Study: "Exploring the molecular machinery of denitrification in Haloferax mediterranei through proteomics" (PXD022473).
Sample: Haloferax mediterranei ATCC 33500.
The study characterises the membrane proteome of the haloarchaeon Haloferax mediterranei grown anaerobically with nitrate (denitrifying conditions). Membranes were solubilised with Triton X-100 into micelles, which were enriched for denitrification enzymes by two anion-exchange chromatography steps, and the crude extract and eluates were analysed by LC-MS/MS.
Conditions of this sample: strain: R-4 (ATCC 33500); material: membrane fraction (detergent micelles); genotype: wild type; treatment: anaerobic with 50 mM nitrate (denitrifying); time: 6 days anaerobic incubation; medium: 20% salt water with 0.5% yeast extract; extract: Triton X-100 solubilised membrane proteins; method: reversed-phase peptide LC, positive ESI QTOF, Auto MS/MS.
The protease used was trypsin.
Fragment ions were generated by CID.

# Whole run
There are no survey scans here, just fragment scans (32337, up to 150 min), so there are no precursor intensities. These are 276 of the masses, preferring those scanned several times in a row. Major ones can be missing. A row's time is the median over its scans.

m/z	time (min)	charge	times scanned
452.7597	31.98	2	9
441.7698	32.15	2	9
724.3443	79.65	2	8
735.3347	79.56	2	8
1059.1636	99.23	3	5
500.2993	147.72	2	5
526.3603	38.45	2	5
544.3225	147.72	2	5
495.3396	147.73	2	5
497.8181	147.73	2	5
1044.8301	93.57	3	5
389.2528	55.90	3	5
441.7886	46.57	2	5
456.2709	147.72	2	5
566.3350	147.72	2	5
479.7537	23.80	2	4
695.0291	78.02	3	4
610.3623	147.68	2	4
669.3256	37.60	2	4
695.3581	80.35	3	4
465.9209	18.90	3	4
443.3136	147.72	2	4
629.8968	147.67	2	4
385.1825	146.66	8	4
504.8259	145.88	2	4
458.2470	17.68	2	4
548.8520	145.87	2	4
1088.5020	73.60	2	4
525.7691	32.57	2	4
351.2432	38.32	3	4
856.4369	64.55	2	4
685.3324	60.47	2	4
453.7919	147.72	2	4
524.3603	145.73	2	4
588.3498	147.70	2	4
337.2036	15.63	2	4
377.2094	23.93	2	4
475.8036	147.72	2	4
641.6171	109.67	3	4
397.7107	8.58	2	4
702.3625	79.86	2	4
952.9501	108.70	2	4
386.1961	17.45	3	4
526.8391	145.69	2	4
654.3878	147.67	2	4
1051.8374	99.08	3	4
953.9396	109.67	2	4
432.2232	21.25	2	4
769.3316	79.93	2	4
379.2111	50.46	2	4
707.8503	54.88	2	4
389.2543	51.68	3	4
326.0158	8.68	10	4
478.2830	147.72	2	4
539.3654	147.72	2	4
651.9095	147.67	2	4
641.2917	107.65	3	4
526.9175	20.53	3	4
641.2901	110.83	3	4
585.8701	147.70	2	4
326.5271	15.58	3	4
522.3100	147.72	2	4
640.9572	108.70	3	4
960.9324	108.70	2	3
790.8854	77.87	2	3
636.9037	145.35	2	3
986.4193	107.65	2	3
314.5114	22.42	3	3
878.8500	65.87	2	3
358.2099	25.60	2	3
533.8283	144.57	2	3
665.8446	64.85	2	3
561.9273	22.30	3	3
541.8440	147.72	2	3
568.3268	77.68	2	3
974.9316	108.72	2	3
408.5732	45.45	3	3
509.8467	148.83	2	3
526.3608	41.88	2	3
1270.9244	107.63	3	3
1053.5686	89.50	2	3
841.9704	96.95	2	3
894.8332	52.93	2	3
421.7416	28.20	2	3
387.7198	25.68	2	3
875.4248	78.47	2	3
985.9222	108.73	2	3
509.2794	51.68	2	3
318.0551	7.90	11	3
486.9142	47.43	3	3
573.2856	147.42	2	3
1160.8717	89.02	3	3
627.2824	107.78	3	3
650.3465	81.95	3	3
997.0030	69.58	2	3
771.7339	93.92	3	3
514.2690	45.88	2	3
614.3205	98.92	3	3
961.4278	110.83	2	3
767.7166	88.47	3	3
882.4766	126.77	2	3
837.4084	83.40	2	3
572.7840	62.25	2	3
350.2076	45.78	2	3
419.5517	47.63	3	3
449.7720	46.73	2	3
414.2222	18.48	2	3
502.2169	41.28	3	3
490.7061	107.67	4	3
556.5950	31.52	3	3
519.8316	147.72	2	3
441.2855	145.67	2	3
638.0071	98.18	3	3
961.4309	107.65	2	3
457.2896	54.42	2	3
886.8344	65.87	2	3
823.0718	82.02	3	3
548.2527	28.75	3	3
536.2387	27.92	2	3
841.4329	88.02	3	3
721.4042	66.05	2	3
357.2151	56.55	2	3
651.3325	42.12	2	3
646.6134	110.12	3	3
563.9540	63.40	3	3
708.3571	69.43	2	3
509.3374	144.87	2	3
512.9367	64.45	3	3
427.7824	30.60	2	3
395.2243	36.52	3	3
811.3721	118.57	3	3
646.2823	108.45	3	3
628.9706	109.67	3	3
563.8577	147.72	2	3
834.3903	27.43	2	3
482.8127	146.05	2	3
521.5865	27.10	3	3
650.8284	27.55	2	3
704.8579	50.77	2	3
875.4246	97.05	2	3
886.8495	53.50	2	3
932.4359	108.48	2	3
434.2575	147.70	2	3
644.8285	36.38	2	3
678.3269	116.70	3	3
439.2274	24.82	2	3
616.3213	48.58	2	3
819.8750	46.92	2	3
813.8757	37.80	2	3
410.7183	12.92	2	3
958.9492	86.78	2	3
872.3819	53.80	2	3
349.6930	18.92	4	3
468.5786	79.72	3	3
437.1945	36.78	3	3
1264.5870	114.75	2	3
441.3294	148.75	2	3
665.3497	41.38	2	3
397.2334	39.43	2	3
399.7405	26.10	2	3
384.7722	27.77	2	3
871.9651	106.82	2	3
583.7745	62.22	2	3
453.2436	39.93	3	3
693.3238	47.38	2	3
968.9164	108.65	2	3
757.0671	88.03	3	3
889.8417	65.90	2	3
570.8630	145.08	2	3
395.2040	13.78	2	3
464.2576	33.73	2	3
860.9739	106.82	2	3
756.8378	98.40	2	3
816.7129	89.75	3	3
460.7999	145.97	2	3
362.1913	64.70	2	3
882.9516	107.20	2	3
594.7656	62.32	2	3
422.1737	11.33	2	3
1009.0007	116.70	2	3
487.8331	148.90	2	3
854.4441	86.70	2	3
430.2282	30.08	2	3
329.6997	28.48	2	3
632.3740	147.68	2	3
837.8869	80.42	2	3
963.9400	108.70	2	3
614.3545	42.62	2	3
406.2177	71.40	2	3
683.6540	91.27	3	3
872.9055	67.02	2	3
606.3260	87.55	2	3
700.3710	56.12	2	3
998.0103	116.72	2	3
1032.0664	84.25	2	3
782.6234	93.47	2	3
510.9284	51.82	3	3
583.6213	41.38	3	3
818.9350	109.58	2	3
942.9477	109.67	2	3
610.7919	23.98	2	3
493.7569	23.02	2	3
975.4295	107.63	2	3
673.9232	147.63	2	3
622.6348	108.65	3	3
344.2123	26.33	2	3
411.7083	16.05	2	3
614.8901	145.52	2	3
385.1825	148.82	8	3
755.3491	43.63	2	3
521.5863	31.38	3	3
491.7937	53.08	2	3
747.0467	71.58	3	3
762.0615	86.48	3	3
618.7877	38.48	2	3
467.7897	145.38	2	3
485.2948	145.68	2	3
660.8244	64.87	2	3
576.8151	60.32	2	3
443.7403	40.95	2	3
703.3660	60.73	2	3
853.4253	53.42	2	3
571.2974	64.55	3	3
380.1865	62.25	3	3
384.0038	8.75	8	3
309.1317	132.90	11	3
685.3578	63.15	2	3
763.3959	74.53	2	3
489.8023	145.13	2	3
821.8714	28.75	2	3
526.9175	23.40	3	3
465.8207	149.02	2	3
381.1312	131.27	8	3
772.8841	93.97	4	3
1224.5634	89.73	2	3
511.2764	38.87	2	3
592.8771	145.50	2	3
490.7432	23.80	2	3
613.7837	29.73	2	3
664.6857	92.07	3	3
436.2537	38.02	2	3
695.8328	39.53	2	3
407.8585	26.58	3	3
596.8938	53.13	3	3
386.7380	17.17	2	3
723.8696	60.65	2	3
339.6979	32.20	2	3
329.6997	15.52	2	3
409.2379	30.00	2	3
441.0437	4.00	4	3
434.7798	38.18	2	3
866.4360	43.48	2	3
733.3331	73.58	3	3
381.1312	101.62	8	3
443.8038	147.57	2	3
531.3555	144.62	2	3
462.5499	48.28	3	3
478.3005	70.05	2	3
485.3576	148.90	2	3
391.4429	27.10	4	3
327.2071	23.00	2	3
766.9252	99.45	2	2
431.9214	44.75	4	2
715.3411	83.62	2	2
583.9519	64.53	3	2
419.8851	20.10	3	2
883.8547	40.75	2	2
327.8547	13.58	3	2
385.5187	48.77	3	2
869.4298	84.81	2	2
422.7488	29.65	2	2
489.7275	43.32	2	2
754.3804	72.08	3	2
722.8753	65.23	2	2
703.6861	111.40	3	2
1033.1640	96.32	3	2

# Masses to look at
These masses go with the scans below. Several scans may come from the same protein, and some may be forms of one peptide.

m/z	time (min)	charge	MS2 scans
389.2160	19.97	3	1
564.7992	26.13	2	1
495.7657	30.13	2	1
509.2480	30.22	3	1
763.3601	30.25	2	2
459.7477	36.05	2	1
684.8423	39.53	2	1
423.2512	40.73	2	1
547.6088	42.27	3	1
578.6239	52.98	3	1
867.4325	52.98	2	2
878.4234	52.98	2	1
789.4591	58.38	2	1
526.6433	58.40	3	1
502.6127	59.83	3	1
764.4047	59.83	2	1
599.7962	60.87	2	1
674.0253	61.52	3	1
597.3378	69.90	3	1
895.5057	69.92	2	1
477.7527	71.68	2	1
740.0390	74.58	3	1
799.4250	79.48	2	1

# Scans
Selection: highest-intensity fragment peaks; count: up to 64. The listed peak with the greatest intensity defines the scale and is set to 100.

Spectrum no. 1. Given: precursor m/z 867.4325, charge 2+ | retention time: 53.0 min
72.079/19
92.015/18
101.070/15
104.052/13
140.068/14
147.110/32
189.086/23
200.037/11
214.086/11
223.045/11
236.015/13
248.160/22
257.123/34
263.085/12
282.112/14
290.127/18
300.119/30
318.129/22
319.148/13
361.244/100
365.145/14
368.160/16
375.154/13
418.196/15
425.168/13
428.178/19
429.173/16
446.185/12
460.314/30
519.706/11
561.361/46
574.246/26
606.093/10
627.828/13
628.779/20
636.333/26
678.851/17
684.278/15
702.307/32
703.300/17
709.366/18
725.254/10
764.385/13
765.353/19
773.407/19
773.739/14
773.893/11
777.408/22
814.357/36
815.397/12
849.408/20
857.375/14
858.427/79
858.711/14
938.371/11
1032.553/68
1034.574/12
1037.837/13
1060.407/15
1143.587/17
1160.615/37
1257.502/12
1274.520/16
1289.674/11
Sequences that fit:
1. STEGAQQGDDAITVLTK 0.99
From: Membrane protease subunit, stomatin/prohibitin (hflC, I3R0Y1)
Fragment annotation: 72.079 Imm-V; 101.070 Imm-Q; 147.110 y1; 189.086 b2; 248.160 y2; 257.123 internal-QQ; 300.119 b3-18; 318.129 b3; 361.244 y3; 375.154 b4; 418.196 a5; 428.178 b5-18; 429.173 internal-QQGD; 446.185 b5; 460.314 y4; 561.361 y5; 574.246 b6; 636.333 y12-17^2; 702.307 b7; 764.385 y15-18^2; 815.397 y16-17^2; 858.427 precursor-18^2; 1032.553 y10; 1060.407 b11; 1143.587 y11-17; 1160.615 y11; 1257.502 b13-17

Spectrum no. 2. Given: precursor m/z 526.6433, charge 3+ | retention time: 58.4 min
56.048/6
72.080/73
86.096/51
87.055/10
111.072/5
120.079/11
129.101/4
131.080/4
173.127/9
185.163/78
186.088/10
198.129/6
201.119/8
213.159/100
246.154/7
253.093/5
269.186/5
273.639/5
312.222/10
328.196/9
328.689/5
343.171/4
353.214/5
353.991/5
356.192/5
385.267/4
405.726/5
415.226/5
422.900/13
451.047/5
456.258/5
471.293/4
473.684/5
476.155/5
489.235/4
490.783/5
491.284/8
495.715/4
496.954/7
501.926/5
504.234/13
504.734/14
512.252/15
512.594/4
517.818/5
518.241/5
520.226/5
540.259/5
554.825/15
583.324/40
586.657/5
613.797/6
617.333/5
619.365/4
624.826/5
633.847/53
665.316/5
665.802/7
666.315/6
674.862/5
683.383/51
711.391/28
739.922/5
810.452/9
Sequences that fit:
1. VLVTGGAGLVGSHLAAR 0.99
From: NAD-dependent epimerase/dehydratase family protein (galE, I3R3T7)
Fragment annotation: 72.080 Imm-V; 86.096 Imm-L/I; 185.163 a2; 186.088 internal-GGA; 213.159 b2; 246.154 y2; 312.222 b3; 356.192 y7^2; 405.726 y8^2; 422.900 y14^3; 490.783 y10^2; 583.324 y13^2; 633.847 y14^2; 674.862 y15-17^2; 683.383 y15^2; 711.391 y7; 739.922 y16^2; 810.452 y8

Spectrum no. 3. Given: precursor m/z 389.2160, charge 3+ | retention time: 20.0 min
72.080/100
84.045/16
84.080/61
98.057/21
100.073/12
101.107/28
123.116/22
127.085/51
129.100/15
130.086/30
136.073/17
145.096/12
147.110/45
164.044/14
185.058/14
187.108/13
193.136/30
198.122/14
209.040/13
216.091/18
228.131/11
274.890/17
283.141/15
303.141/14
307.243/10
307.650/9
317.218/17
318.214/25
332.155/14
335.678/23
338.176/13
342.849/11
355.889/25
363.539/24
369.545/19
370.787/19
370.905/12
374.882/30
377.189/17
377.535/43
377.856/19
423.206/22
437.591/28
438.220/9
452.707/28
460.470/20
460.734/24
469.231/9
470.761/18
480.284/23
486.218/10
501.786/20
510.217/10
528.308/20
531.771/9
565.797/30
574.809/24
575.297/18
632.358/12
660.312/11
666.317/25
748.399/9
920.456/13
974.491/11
Sequences that fit:
1. YRVDSGK[+43.0058]AVK 0.35
From: Membrane protease subunit, stomatin/prohibitin (hflC, I3R0Y1), if the peptide is right
Fragment annotation: 72.080 Imm-V; 84.080 Imm-K-17; 101.107 Imm-K; 129.100 y1-18; 130.086 y1-17; 136.073 Imm-Y; 147.110 y1; 303.141 b2-17; 317.218 y3; 460.734 b8^2; 501.786 y9^2; 528.308 y5-17; 660.312 b6-18; 920.456 b8

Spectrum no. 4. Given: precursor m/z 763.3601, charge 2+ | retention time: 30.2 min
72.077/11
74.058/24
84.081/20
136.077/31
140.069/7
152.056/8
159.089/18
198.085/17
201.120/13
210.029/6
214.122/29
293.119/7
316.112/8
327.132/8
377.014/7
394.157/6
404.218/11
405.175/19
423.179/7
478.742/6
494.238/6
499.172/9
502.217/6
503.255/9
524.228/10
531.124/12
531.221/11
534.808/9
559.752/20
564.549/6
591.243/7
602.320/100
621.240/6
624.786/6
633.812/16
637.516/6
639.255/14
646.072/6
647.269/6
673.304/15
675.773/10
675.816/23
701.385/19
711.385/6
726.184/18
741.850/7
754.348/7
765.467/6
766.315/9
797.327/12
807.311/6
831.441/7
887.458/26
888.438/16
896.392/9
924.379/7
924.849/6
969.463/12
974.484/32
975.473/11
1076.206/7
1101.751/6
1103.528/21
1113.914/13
Sequences that fit:
1. SATYESGEVPTGTAR 0.99
From: NADH dehydrogenase (nuoA, I3R384)
Fragment annotation: 72.077 Imm-V; 74.058 Imm-T; 136.077 Imm-Y; 394.157 internal-TYE; 404.218 y4; 405.175 b4-18; 423.179 b4; 478.742 y10-18^2; 602.320 y6; 621.240 b6-18; 624.786 y12-18^2; 633.812 y12^2; 639.255 b6; 675.816 y13-17^2; 701.385 y7; 754.348 precursor-18^2; 807.311 b8-18; 887.458 y9; 896.392 a9; 924.379 b9; 974.484 y10; 1103.528 y11

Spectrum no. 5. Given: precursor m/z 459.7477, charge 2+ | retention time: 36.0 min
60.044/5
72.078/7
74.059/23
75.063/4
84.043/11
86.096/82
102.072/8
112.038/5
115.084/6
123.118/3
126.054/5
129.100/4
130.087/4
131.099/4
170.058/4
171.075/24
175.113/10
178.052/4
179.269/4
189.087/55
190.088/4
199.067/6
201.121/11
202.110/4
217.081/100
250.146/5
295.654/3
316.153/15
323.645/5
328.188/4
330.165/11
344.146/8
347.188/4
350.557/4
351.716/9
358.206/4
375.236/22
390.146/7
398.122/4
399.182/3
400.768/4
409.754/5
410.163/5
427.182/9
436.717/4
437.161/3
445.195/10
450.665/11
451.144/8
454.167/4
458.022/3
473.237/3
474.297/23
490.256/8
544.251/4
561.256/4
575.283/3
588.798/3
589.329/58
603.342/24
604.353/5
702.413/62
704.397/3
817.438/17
Sequences that fit:
1. TDIDVTVR 0.99
From: Membrane protease subunit, stomatin/prohibitin (hflC, I3R0Y1)
Fragment annotation: 72.078 Imm-V; 74.059 a1; 75.063 a1 iso1; 86.096 Imm-L/I; 189.087 a2; 201.121 internal-VT; 217.081 b2; 328.188 internal-IDV; 330.165 b3; 344.146 internal-DID; 351.716 y6^2; 358.206 y3-17; 375.236 y3; 427.182 b4-18; 445.195 b4; 474.297 y4; 544.251 b5; 589.329 y5; 702.413 y6; 817.438 y7

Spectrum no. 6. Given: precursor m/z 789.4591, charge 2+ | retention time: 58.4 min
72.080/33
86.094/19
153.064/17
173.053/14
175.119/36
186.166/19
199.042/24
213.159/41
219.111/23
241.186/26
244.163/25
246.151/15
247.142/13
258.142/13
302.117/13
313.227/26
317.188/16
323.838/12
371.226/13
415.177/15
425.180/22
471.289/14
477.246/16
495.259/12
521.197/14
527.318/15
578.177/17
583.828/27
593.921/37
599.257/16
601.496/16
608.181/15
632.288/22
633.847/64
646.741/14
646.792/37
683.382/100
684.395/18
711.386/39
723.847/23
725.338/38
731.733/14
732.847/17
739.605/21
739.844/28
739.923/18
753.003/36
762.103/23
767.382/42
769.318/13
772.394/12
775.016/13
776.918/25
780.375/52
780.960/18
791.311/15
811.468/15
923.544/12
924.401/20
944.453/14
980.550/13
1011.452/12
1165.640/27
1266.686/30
Same neutral mass as scan 2, in a different charge state and at about the same time. The peaks in common include scan 2's b2, y2, y7, y14^2, y15^2 and y16^2.
Sequences that fit:
1. VLVTGGAGLVGSHLAAR 0.99
From: NAD-dependent epimerase/dehydratase family protein (galE, I3R3T7)
Fragment annotation: 72.080 Imm-V; 86.094 Imm-L/I; 175.119 y1; 213.159 b2; 246.151 y2; 258.142 internal-VTG; 317.188 y3; 371.226 internal-LVTG; 527.318 b6; 633.847 y14^2; 683.382 y15^2; 711.386 y7; 739.923 y16^2; 923.544 y9; 980.550 y10; 1165.640 y13; 1266.686 y14

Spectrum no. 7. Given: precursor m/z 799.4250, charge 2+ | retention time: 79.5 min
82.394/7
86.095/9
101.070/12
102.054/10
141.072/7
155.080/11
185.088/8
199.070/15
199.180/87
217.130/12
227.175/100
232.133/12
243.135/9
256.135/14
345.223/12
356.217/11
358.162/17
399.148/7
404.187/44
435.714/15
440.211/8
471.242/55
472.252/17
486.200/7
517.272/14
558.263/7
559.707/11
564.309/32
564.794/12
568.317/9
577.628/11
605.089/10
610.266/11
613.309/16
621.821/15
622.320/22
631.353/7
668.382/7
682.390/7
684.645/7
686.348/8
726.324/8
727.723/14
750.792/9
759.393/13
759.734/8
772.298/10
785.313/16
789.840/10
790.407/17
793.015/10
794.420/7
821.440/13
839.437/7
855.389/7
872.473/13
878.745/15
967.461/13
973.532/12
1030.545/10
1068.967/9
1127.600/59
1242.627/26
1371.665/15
Sequences that fit:
1. LLEDPGTLEILGDGR 0.99
From: NAD-dependent epimerase/dehydratase family protein (galE, I3R3T7)
Fragment annotation: 86.095 Imm-L/I; 102.054 Imm-E; 155.080 internal-PG; 199.180 a2; 227.175 b2; 243.135 internal-LE; 356.217 b3; 358.162 internal-LED; 399.148 internal-EDPG; 404.187 y4; 471.242 b4; 517.272 y5; 564.309 y11^2; 613.309 y12-17^2; 621.821 y12^2; 622.320 y12^2 iso1; 686.348 y13^2; 759.393 y7; 790.407 precursor-18^2; 821.440 b8-18; 839.437 b8; 872.473 y8; 973.532 y9; 1030.545 y10; 1127.600 y11; 1242.627 y12; 1371.665 y13

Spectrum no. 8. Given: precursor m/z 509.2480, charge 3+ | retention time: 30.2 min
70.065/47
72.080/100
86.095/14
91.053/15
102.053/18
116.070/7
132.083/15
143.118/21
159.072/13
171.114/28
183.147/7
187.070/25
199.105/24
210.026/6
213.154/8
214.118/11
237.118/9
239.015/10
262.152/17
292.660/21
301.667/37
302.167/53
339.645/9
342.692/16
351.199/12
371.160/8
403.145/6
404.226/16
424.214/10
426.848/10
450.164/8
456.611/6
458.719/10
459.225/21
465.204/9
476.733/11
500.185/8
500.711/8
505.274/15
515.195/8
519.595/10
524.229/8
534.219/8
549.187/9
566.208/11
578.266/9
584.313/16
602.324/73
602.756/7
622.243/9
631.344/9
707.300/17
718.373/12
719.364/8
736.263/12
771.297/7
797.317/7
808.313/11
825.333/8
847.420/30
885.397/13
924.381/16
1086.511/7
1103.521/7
Same neutral mass as scan 4, in a different charge state and at about the same time. Recurring here: scan 4's b9, y4, y6 and y11.
Sequences that fit:
1. SATYESGEVPTGTAR 0.90
From: NADH dehydrogenase (nuoA, I3R384)
Fragment annotation: 70.065 Imm-P; 72.080 Imm-V; 292.660 y6-18^2; 301.667 y6^2; 342.692 y7-17^2; 351.199 y7^2; 403.145 internal-ESGE; 404.226 y4; 505.274 y5; 534.219 b5-18; 584.313 y6-18; 602.324 y6; 825.333 b8; 924.381 b9; 1086.511 y11-17; 1103.521 y11

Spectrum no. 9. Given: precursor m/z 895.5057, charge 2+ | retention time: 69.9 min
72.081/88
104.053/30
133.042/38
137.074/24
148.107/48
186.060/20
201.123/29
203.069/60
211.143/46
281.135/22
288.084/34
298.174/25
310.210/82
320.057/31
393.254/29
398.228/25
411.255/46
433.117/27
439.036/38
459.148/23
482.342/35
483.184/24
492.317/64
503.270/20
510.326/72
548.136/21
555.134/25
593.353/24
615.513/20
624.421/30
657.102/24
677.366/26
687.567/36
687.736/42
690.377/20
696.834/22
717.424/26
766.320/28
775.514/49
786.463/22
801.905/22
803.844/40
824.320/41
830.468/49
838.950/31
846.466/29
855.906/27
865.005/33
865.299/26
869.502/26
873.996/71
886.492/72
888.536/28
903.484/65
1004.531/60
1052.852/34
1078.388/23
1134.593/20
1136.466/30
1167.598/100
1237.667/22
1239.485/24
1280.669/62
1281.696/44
Sequences that fit:
1. LPVTVIYTGEGQTK[+43.0058]LK 0.55
2. LPVTVIYTGEGQTKLK[+43.0058] 0.30
The site of the modification is ambiguous.
From: Membrane protease subunit, stomatin/prohibitin (hflC, I3R0Y1)
Fragment annotation for the first candidate: 72.081 Imm-V; 211.143 b2; 298.174 internal-PVT; 310.210 b3; 393.254 b4-18; 411.255 b4; 492.317 b5-18; 510.326 b5; 690.377 y12^2; 717.424 y6; 786.463 b7; 838.950 y15^2; 846.466 y7; 869.502 b8-18; 886.492 precursor-18^2; 903.484 y8; 1004.531 y9; 1167.598 y10; 1280.669 y11

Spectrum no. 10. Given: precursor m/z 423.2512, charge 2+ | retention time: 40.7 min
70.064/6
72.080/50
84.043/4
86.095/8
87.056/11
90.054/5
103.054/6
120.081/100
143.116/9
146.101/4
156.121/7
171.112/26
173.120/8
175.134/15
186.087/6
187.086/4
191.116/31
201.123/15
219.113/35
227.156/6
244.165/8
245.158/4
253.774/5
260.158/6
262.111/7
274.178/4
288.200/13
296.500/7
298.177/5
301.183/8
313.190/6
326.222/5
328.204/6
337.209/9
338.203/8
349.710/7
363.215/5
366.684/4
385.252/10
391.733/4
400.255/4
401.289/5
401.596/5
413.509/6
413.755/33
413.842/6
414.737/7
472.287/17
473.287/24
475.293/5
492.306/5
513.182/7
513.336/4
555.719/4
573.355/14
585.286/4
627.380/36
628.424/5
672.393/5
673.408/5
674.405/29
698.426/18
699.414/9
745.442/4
Sequences that fit:
1. FANIVGPK 0.90
From: NAD-dependent epimerase/dehydratase family protein (galE, I3R3T7)
Fragment annotation: 70.064 Imm-P; 72.080 Imm-V; 86.095 Imm-L/I; 87.056 Imm-N; 120.081 Imm-F; 186.087 internal-AN; 191.116 a2; 219.113 b2; 244.165 y2; 301.183 y3; 349.710 y7^2; 400.255 y4; 414.737 precursor-17^2; 513.336 y5; 627.380 y6; 698.426 y7

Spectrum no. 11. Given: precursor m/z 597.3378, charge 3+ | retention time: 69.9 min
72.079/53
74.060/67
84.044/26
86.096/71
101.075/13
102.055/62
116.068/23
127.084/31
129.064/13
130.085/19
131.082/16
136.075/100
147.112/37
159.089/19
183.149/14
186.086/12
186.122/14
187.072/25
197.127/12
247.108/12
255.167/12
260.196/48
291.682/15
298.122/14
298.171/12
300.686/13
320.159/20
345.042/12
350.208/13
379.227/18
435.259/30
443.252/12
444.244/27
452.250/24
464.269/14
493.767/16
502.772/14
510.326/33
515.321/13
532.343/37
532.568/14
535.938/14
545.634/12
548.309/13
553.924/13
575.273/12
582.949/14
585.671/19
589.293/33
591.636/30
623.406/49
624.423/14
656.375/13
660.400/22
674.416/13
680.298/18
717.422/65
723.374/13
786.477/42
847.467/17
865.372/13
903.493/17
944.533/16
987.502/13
Sequences that fit:
1. LPVTVIYTGEGQTK[+43.0058]LK 0.85
From: Membrane protease subunit, stomatin/prohibitin (hflC, I3R0Y1)
Fragment annotation: 72.079 Imm-V; 74.060 y1^2; 84.044 Imm-E-18; 86.096 Imm-L/I; 102.055 Imm-E; 130.085 y1-17; 136.075 Imm-Y; 147.112 y1; 183.149 a2; 186.086 internal-GQ; 187.072 internal-GE; 197.127 internal-PV; 260.196 y2; 350.208 y6-18^2; 452.250 y8^2; 493.767 y9-18^2; 502.772 y9^2; 510.326 b5; 515.321 y4-17; 532.343 y4; 623.406 b6; 660.400 y5; 717.422 y6; 786.477 b7; 903.493 y8; 944.533 b9; 987.502 y9-17

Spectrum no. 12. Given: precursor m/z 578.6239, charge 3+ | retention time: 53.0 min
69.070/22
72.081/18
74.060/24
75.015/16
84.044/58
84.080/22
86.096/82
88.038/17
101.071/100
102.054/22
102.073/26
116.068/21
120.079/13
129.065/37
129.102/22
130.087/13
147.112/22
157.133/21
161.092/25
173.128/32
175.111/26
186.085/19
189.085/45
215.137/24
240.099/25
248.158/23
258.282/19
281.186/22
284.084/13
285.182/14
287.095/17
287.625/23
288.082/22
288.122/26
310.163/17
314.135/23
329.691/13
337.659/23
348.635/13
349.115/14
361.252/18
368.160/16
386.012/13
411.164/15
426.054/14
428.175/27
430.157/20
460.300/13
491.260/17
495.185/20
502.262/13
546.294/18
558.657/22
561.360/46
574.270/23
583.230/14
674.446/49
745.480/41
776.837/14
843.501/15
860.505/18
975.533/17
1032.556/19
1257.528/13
Same neutral mass as scan 1, at another charge and at about the same time. The peaks in common include scan 1's b2, y1, y2, y5 and y10.
Sequences that fit:
1. STEGAQQGDDAITVLTK 0.99
From: Membrane protease subunit, stomatin/prohibitin (hflC, I3R0Y1)
Fragment annotation: 72.081 Imm-V; 74.060 y1^2; 84.044 Imm-E-18; 84.080 Imm-K-17; 86.096 Imm-L/I; 88.038 Imm-D; 101.071 Imm-Q; 102.054 Imm-E; 102.073 Imm-Q iso1; 129.102 y1-18; 130.087 y1-17; 147.112 y1; 161.092 a2; 189.085 b2; 248.158 y2; 281.186 y5^2; 288.082 internal-GDD; 428.175 b5-18; 561.360 y5; 674.446 y6; 745.480 y7; 860.505 y8; 975.533 y9; 1032.556 y10; 1257.528 b13-17

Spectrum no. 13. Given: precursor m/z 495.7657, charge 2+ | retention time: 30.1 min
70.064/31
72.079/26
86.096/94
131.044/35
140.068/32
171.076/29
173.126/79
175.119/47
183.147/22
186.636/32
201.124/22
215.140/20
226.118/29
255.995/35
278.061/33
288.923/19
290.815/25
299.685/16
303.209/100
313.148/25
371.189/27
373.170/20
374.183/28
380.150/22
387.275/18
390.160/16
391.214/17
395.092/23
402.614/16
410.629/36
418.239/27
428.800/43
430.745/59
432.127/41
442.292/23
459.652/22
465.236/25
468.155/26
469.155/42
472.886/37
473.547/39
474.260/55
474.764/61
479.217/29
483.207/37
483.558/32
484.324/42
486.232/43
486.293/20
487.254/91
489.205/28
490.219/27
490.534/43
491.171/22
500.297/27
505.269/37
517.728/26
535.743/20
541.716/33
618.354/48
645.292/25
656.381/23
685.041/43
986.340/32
Sequences that fit:
1. [+43.0058]-SLELSDKR 0.90
From: NAD-dependent epimerase/dehydratase family protein (galE, I3R3T7)
Fragment annotation: 86.096 Imm-L/I; 131.044 b1; 175.119 y1; 226.118 b2-18; 303.209 y2; 373.170 b3; 418.239 y3; 430.745 y7^2; 487.254 precursor-17^2; 505.269 y4; 618.354 y5

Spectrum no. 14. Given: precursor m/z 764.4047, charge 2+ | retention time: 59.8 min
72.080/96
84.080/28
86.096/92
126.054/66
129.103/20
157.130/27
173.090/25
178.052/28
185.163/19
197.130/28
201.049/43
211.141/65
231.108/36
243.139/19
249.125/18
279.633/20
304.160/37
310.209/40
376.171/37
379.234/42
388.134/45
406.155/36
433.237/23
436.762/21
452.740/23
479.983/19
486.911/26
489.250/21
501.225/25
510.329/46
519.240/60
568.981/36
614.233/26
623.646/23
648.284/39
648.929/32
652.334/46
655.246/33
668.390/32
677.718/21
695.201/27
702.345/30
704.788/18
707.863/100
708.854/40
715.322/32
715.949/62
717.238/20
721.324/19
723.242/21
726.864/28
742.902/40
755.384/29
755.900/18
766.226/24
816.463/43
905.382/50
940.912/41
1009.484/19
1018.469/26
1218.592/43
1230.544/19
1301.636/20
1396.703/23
Sequences that fit:
1. LPVTVIYTGEGQTK plus a sodium ion in place of a proton (+21.982 Da), site not determined 0.40
From: Membrane protease subunit, stomatin/prohibitin (hflC, I3R0Y1), if the peptide is right
Fragment annotation: 72.080 Imm-V; 84.080 Imm-K-17; 86.096 Imm-L/I; 211.141 b2; 310.209 b3; 433.237 y4; 501.225 y9-17^2; 510.329 b5; 707.863 y13^2; 755.384 precursor-18^2; 755.900 precursor-17^2; 905.382 y8; 1018.469 y9; 1218.592 y11; 1396.703 y13-18

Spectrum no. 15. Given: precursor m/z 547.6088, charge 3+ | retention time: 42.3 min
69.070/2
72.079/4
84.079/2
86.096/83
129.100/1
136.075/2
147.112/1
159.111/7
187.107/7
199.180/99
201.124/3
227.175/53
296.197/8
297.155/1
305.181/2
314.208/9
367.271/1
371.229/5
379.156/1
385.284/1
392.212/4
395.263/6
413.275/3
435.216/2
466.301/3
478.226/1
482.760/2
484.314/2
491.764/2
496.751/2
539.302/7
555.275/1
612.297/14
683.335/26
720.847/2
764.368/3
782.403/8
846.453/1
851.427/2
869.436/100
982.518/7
Sequences that fit:
1. LSEDNHVVVADDLSK 0.90
From: NAD-dependent epimerase/dehydratase family protein (galE, I3R3T7)
Fragment annotation: 72.079 Imm-V; 84.079 Imm-K-17; 86.096 Imm-L/I; 129.100 y1-18; 147.112 y1; 201.124 b2; 720.847 y13^2; 764.368 y14^2; 846.453 y8
Looks chimeric with: IISVAGYSGTK/2 at m/z 548.31, with 227.175 b2; 305.181 y3; 314.208 b3; 392.212 y4; 413.275 b4; 484.314 b5; 555.275 y5; 612.297 y6; 683.335 y7; 782.403 y8; 869.436 y9; 982.518 y10

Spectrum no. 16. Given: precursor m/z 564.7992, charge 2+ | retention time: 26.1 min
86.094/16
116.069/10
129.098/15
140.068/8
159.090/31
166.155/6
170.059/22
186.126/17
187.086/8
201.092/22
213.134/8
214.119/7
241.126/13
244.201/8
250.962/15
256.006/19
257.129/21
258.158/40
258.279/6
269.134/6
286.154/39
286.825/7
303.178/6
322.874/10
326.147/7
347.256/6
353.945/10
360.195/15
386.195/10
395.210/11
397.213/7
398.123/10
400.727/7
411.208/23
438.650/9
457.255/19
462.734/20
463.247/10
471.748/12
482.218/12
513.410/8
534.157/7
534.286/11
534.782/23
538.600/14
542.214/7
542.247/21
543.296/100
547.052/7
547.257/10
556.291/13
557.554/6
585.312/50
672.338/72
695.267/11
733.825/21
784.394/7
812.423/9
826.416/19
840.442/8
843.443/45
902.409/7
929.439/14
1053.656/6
Sequences that fit:
1. WVK[+43.0058]SPQANR 0.90
From: NADH dehydrogenase (nuoA, I3R384)
Fragment annotation: 159.090 Imm-W; 258.158 a2; 286.154 b2; 360.195 y3; 457.255 b3; 463.247 y8-17^2; 556.291 precursor-17^2; 585.312 y5; 672.338 y6; 826.416 y7-17; 840.442 b7; 843.443 y7

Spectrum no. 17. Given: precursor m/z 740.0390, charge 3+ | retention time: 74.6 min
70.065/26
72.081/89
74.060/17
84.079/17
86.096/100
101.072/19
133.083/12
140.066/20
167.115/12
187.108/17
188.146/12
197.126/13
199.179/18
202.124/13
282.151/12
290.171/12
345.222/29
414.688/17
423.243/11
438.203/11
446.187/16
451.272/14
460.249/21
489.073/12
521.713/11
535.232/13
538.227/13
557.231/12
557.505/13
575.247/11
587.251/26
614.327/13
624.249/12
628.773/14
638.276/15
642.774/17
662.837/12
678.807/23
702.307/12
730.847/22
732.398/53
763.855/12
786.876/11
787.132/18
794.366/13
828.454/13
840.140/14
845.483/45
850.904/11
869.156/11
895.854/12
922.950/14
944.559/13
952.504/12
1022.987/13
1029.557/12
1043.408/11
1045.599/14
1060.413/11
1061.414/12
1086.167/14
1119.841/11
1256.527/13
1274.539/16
Sequences that fit:
1. STEGAQQGDDAITVLTK[+43.0058]DGLR 0.40
From: Membrane protease subunit, stomatin/prohibitin (hflC, I3R0Y1), if the peptide is right
Fragment annotation: 72.081 Imm-V; 74.060 Imm-T; 86.096 Imm-L/I; 345.222 y3; 423.243 y7^2; 446.187 b5; 460.249 y4; 557.231 b6-17; 614.327 y5-17; 702.307 b7; 732.398 y6; 828.454 y7-17; 845.483 y7; 944.559 y8; 1043.408 b11-17; 1045.599 y9; 1060.413 b11; 1061.414 b11 iso1; 1256.527 b13-18; 1274.539 b13

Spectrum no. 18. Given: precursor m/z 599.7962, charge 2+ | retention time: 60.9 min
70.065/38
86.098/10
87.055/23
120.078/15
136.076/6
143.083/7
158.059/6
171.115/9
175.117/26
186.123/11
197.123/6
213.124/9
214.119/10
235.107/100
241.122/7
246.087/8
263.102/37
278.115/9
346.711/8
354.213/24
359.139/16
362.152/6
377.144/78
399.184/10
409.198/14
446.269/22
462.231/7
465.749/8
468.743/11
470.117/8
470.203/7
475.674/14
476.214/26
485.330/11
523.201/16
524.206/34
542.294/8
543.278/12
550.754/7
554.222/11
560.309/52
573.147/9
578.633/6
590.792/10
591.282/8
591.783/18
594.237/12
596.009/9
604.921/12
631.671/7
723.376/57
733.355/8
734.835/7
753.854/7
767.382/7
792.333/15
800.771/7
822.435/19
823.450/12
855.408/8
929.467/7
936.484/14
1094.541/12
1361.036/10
Sequences that fit:
1. DFNVYNLGTR 0.99
From: NAD-dependent epimerase/dehydratase family protein (galE, I3R3T7)
Fragment annotation: 86.098 Imm-L/I; 87.055 Imm-N; 120.078 Imm-F; 136.076 Imm-Y; 175.117 y1; 186.123 internal-NV-28; 214.119 internal-NV; 235.107 a2; 263.102 b2; 359.139 b3-18; 377.144 b3; 446.269 y4; 468.743 y8^2; 476.214 b4; 542.294 y5-18; 543.278 y5-17; 560.309 y5; 590.792 precursor-18^2; 591.282 precursor-17^2; 723.376 y6; 822.435 y7; 936.484 y8

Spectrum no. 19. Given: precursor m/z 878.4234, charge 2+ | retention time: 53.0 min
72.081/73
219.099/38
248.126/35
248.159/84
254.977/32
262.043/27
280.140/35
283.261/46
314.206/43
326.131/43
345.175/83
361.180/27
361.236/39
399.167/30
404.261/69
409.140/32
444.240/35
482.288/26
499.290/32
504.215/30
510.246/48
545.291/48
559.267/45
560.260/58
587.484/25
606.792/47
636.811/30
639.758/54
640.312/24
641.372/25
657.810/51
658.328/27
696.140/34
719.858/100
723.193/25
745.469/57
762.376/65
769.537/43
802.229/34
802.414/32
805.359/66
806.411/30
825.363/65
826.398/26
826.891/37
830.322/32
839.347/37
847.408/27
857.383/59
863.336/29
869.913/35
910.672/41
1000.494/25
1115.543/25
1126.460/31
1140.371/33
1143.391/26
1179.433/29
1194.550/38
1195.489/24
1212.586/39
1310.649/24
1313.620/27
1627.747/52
Sequences that fit:
1. STEGAQQGDDAITVLTK with a sodium ion in place of a proton (+21.982 Da) (unlocalised) 0.40
From: Membrane protease subunit, stomatin/prohibitin (hflC, I3R0Y1), if the peptide is right
Fragment annotation: 72.081 Imm-V; 248.159 y2; 719.858 y14^2; 869.913 precursor-17^2; 1195.489 b12; 1310.649 y12

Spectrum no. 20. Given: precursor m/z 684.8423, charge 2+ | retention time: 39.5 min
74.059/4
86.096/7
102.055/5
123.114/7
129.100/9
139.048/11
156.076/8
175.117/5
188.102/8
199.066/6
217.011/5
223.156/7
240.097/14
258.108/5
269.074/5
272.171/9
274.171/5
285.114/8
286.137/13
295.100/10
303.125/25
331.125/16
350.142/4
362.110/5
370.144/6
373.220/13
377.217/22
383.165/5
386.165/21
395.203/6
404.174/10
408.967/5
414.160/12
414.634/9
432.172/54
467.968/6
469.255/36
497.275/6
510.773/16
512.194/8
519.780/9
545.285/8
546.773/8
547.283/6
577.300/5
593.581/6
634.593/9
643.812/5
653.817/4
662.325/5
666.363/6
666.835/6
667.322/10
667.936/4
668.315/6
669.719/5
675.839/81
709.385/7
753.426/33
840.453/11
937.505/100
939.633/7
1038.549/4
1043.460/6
Sequences that fit:
1. [+42.0106]-SSNTPSPPSVTPR 0.99
From: Membrane protease subunit, stomatin/prohibitin (hflC, I3R0Y1)
Fragment annotation: 74.059 Imm-T; 102.055 a1; 175.117 y1; 272.171 y2; 286.137 internal-TPS; 303.125 a3; 331.125 b3; 373.220 y3; 377.217 y7^2; 404.174 a4; 414.160 b4-18; 432.172 b4; 469.255 y9^2; 510.773 y10-18^2; 512.194 b5-17; 519.780 y10^2; 675.839 precursor-18^2; 753.426 y7; 840.453 y8; 937.505 y9; 1038.549 y10

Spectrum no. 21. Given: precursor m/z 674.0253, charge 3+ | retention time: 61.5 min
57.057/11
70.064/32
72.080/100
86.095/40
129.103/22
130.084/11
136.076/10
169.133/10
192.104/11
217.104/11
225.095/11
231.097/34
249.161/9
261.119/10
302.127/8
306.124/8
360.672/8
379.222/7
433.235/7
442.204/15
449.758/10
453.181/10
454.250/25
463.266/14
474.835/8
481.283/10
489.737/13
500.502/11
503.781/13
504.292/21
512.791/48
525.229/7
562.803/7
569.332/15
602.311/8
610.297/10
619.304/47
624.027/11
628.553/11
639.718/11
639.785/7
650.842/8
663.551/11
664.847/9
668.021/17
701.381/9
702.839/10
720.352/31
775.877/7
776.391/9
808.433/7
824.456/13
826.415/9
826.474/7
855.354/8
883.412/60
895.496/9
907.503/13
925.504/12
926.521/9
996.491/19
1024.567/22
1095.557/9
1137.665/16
Sequences that fit:
1. TEAGRLPVTVIYTGEGQTK 0.90
From: Membrane protease subunit, stomatin/prohibitin (hflC, I3R0Y1)
Fragment annotation: 70.064 Imm-P; 72.080 Imm-V; 86.095 Imm-L/I; 129.103 y1-18; 130.084 y1-17; 136.076 Imm-Y; 231.097 b2; 433.235 y4; 442.204 y8^2; 454.250 b9-18^2; 463.266 b9^2; 503.781 b10-18^2; 512.791 b10^2; 569.332 b11^2; 619.304 y6; 668.021 precursor-18^3; 701.381 b13^2; 720.352 y7; 824.456 b8; 883.412 y8; 895.496 y17^2; 907.503 b9-18; 925.504 b9; 996.491 y9; 1024.567 b10; 1095.557 y10; 1137.665 b11

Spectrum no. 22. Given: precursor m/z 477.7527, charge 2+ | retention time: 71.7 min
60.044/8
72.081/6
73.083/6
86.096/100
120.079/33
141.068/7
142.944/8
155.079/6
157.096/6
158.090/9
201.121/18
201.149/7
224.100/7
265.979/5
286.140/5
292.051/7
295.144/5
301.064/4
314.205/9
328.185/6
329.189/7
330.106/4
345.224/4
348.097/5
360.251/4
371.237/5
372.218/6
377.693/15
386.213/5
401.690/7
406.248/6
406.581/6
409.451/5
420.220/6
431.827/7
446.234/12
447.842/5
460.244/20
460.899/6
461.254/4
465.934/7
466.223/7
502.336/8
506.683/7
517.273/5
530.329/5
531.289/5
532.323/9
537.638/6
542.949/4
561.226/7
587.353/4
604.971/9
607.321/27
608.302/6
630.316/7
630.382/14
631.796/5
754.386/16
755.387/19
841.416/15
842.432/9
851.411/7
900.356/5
Sequences that fit:
1. ISFFDVAR 0.75
From: Transcriptional regulator (iclR, I3RAA9), if the peptide is right
Fragment annotation: 60.044 Imm-S; 72.081 Imm-V; 86.096 Imm-L/I; 120.079 Imm-F; 158.090 y1-17; 201.121 b2; 286.140 internal-DVA; 295.144 internal-FF; 345.224 y3; 377.693 y6^2; 460.244 y4; 607.321 y5; 754.386 y6; 841.416 y7

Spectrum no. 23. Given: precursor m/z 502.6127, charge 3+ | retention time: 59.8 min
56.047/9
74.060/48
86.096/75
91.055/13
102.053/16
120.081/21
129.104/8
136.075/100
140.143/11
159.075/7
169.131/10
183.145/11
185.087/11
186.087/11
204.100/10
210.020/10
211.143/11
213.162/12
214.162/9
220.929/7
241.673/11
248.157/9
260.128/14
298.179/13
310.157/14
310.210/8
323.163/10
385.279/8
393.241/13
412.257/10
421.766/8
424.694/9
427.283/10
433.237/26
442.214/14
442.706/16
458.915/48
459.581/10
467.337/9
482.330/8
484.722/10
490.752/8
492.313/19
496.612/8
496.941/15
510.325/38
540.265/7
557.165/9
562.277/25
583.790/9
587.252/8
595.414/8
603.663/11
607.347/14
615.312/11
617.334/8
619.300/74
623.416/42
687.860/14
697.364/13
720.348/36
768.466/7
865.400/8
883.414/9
Relative to scan 21, this peptide measures about 514.24 Da lighter. Shared peaks include that scan's y4, y6, y7, y8 and y8^2. Moved by the same mass: scan 21's b8 to 310.210 (b3 here), b10 to 510.325 (b5 here), b11 to 623.416 (b6 here).
Sequences that fit:
1. LPVTVIYTGEGQTK 0.99
From: Membrane protease subunit, stomatin/prohibitin (hflC, I3R0Y1)
Fragment annotation: 74.060 y1^2; 86.096 Imm-L/I; 102.053 Imm-E; 136.075 Imm-Y; 159.075 internal-TG; 183.145 a2; 186.087 internal-GQ; 211.143 b2; 248.157 y2; 310.157 y6^2; 310.210 b3; 393.241 b4-18; 433.237 y4; 442.214 y8^2; 482.330 a5; 492.313 b5-18; 496.612 precursor-18^3; 496.941 precursor-17^3; 510.325 b5; 562.277 y5; 595.414 a6; 619.300 y6; 623.416 b6; 687.860 y13-18^2; 720.348 y7; 768.466 b7-18; 865.400 y8-18; 883.414 y8

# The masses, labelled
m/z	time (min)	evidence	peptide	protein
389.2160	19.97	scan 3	YRVDSGK[+43.0058]AVK (only a guess)	hflC, if the peptide is right
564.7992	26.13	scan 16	WVK[+43.0058]SPQANR	nuoA
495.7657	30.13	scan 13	[+43.0058]-SLELSDKR	galE
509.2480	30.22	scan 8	SATYESGEVPTGTAR	nuoA
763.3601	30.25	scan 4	SATYESGEVPTGTAR	nuoA
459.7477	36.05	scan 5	TDIDVTVR	hflC
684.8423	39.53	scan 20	[+42.0106]-SSNTPSPPSVTPR	hflC
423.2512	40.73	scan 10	FANIVGPK	galE
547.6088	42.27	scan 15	LSEDNHVVVADDLSK	galE
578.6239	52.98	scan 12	STEGAQQGDDAITVLTK	hflC
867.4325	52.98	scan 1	STEGAQQGDDAITVLTK	hflC
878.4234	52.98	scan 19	STEGAQQGDDAITVLTK with a sodium ion in place of a proton (+21.982 Da); the site is not settled (only a guess)	hflC, if the peptide is right
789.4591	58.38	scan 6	VLVTGGAGLVGSHLAAR	galE
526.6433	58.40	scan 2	VLVTGGAGLVGSHLAAR	galE
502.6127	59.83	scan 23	LPVTVIYTGEGQTK	hflC
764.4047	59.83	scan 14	LPVTVIYTGEGQTK with a sodium ion in place of a proton (+21.982 Da) (unlocalised) (only a guess)	hflC, if the peptide is right
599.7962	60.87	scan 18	DFNVYNLGTR	galE
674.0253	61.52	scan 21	TEAGRLPVTVIYTGEGQTK	hflC
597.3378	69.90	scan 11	LPVTVIYTGEGQTK[+43.0058]LK	hflC
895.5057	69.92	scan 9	LPVTVIYTGEGQTK[+43.0058]LK (site uncertain)	hflC
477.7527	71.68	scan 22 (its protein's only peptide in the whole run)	ISFFDVAR (uncertain)	iclR, if the peptide is right (rests on one peptide)
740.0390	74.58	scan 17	STEGAQQGDDAITVLTK[+43.0058]DGLR (only a guess)	hflC, if the peptide is right
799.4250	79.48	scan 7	LLEDPGTLEILGDGR	galE

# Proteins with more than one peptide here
- Scans 1, 5, 9, 11, 12, 20, 21 and 23: 6 peptides of Membrane protease subunit, stomatin/prohibitin (hflC, I3R0Y1). These scans cover residues 2-14, 92-108, 113-120 and 156-176 of its 332 residues. Scans 3, 14, 17 and 19 may belong here too.
- Scans 2, 6, 7, 10, 13, 15 and 18: 6 peptides of NAD-dependent epimerase/dehydratase family protein (galE, I3R3T7). These scans cover residues 2-41, 171-178, 191-205 and 230-239 of its 315 residues.
- Scans 4, 8 and 16: 2 peptides of NADH dehydrogenase (nuoA, I3R384). These scans cover residues 38-52 and 122-130 of its 137 residues.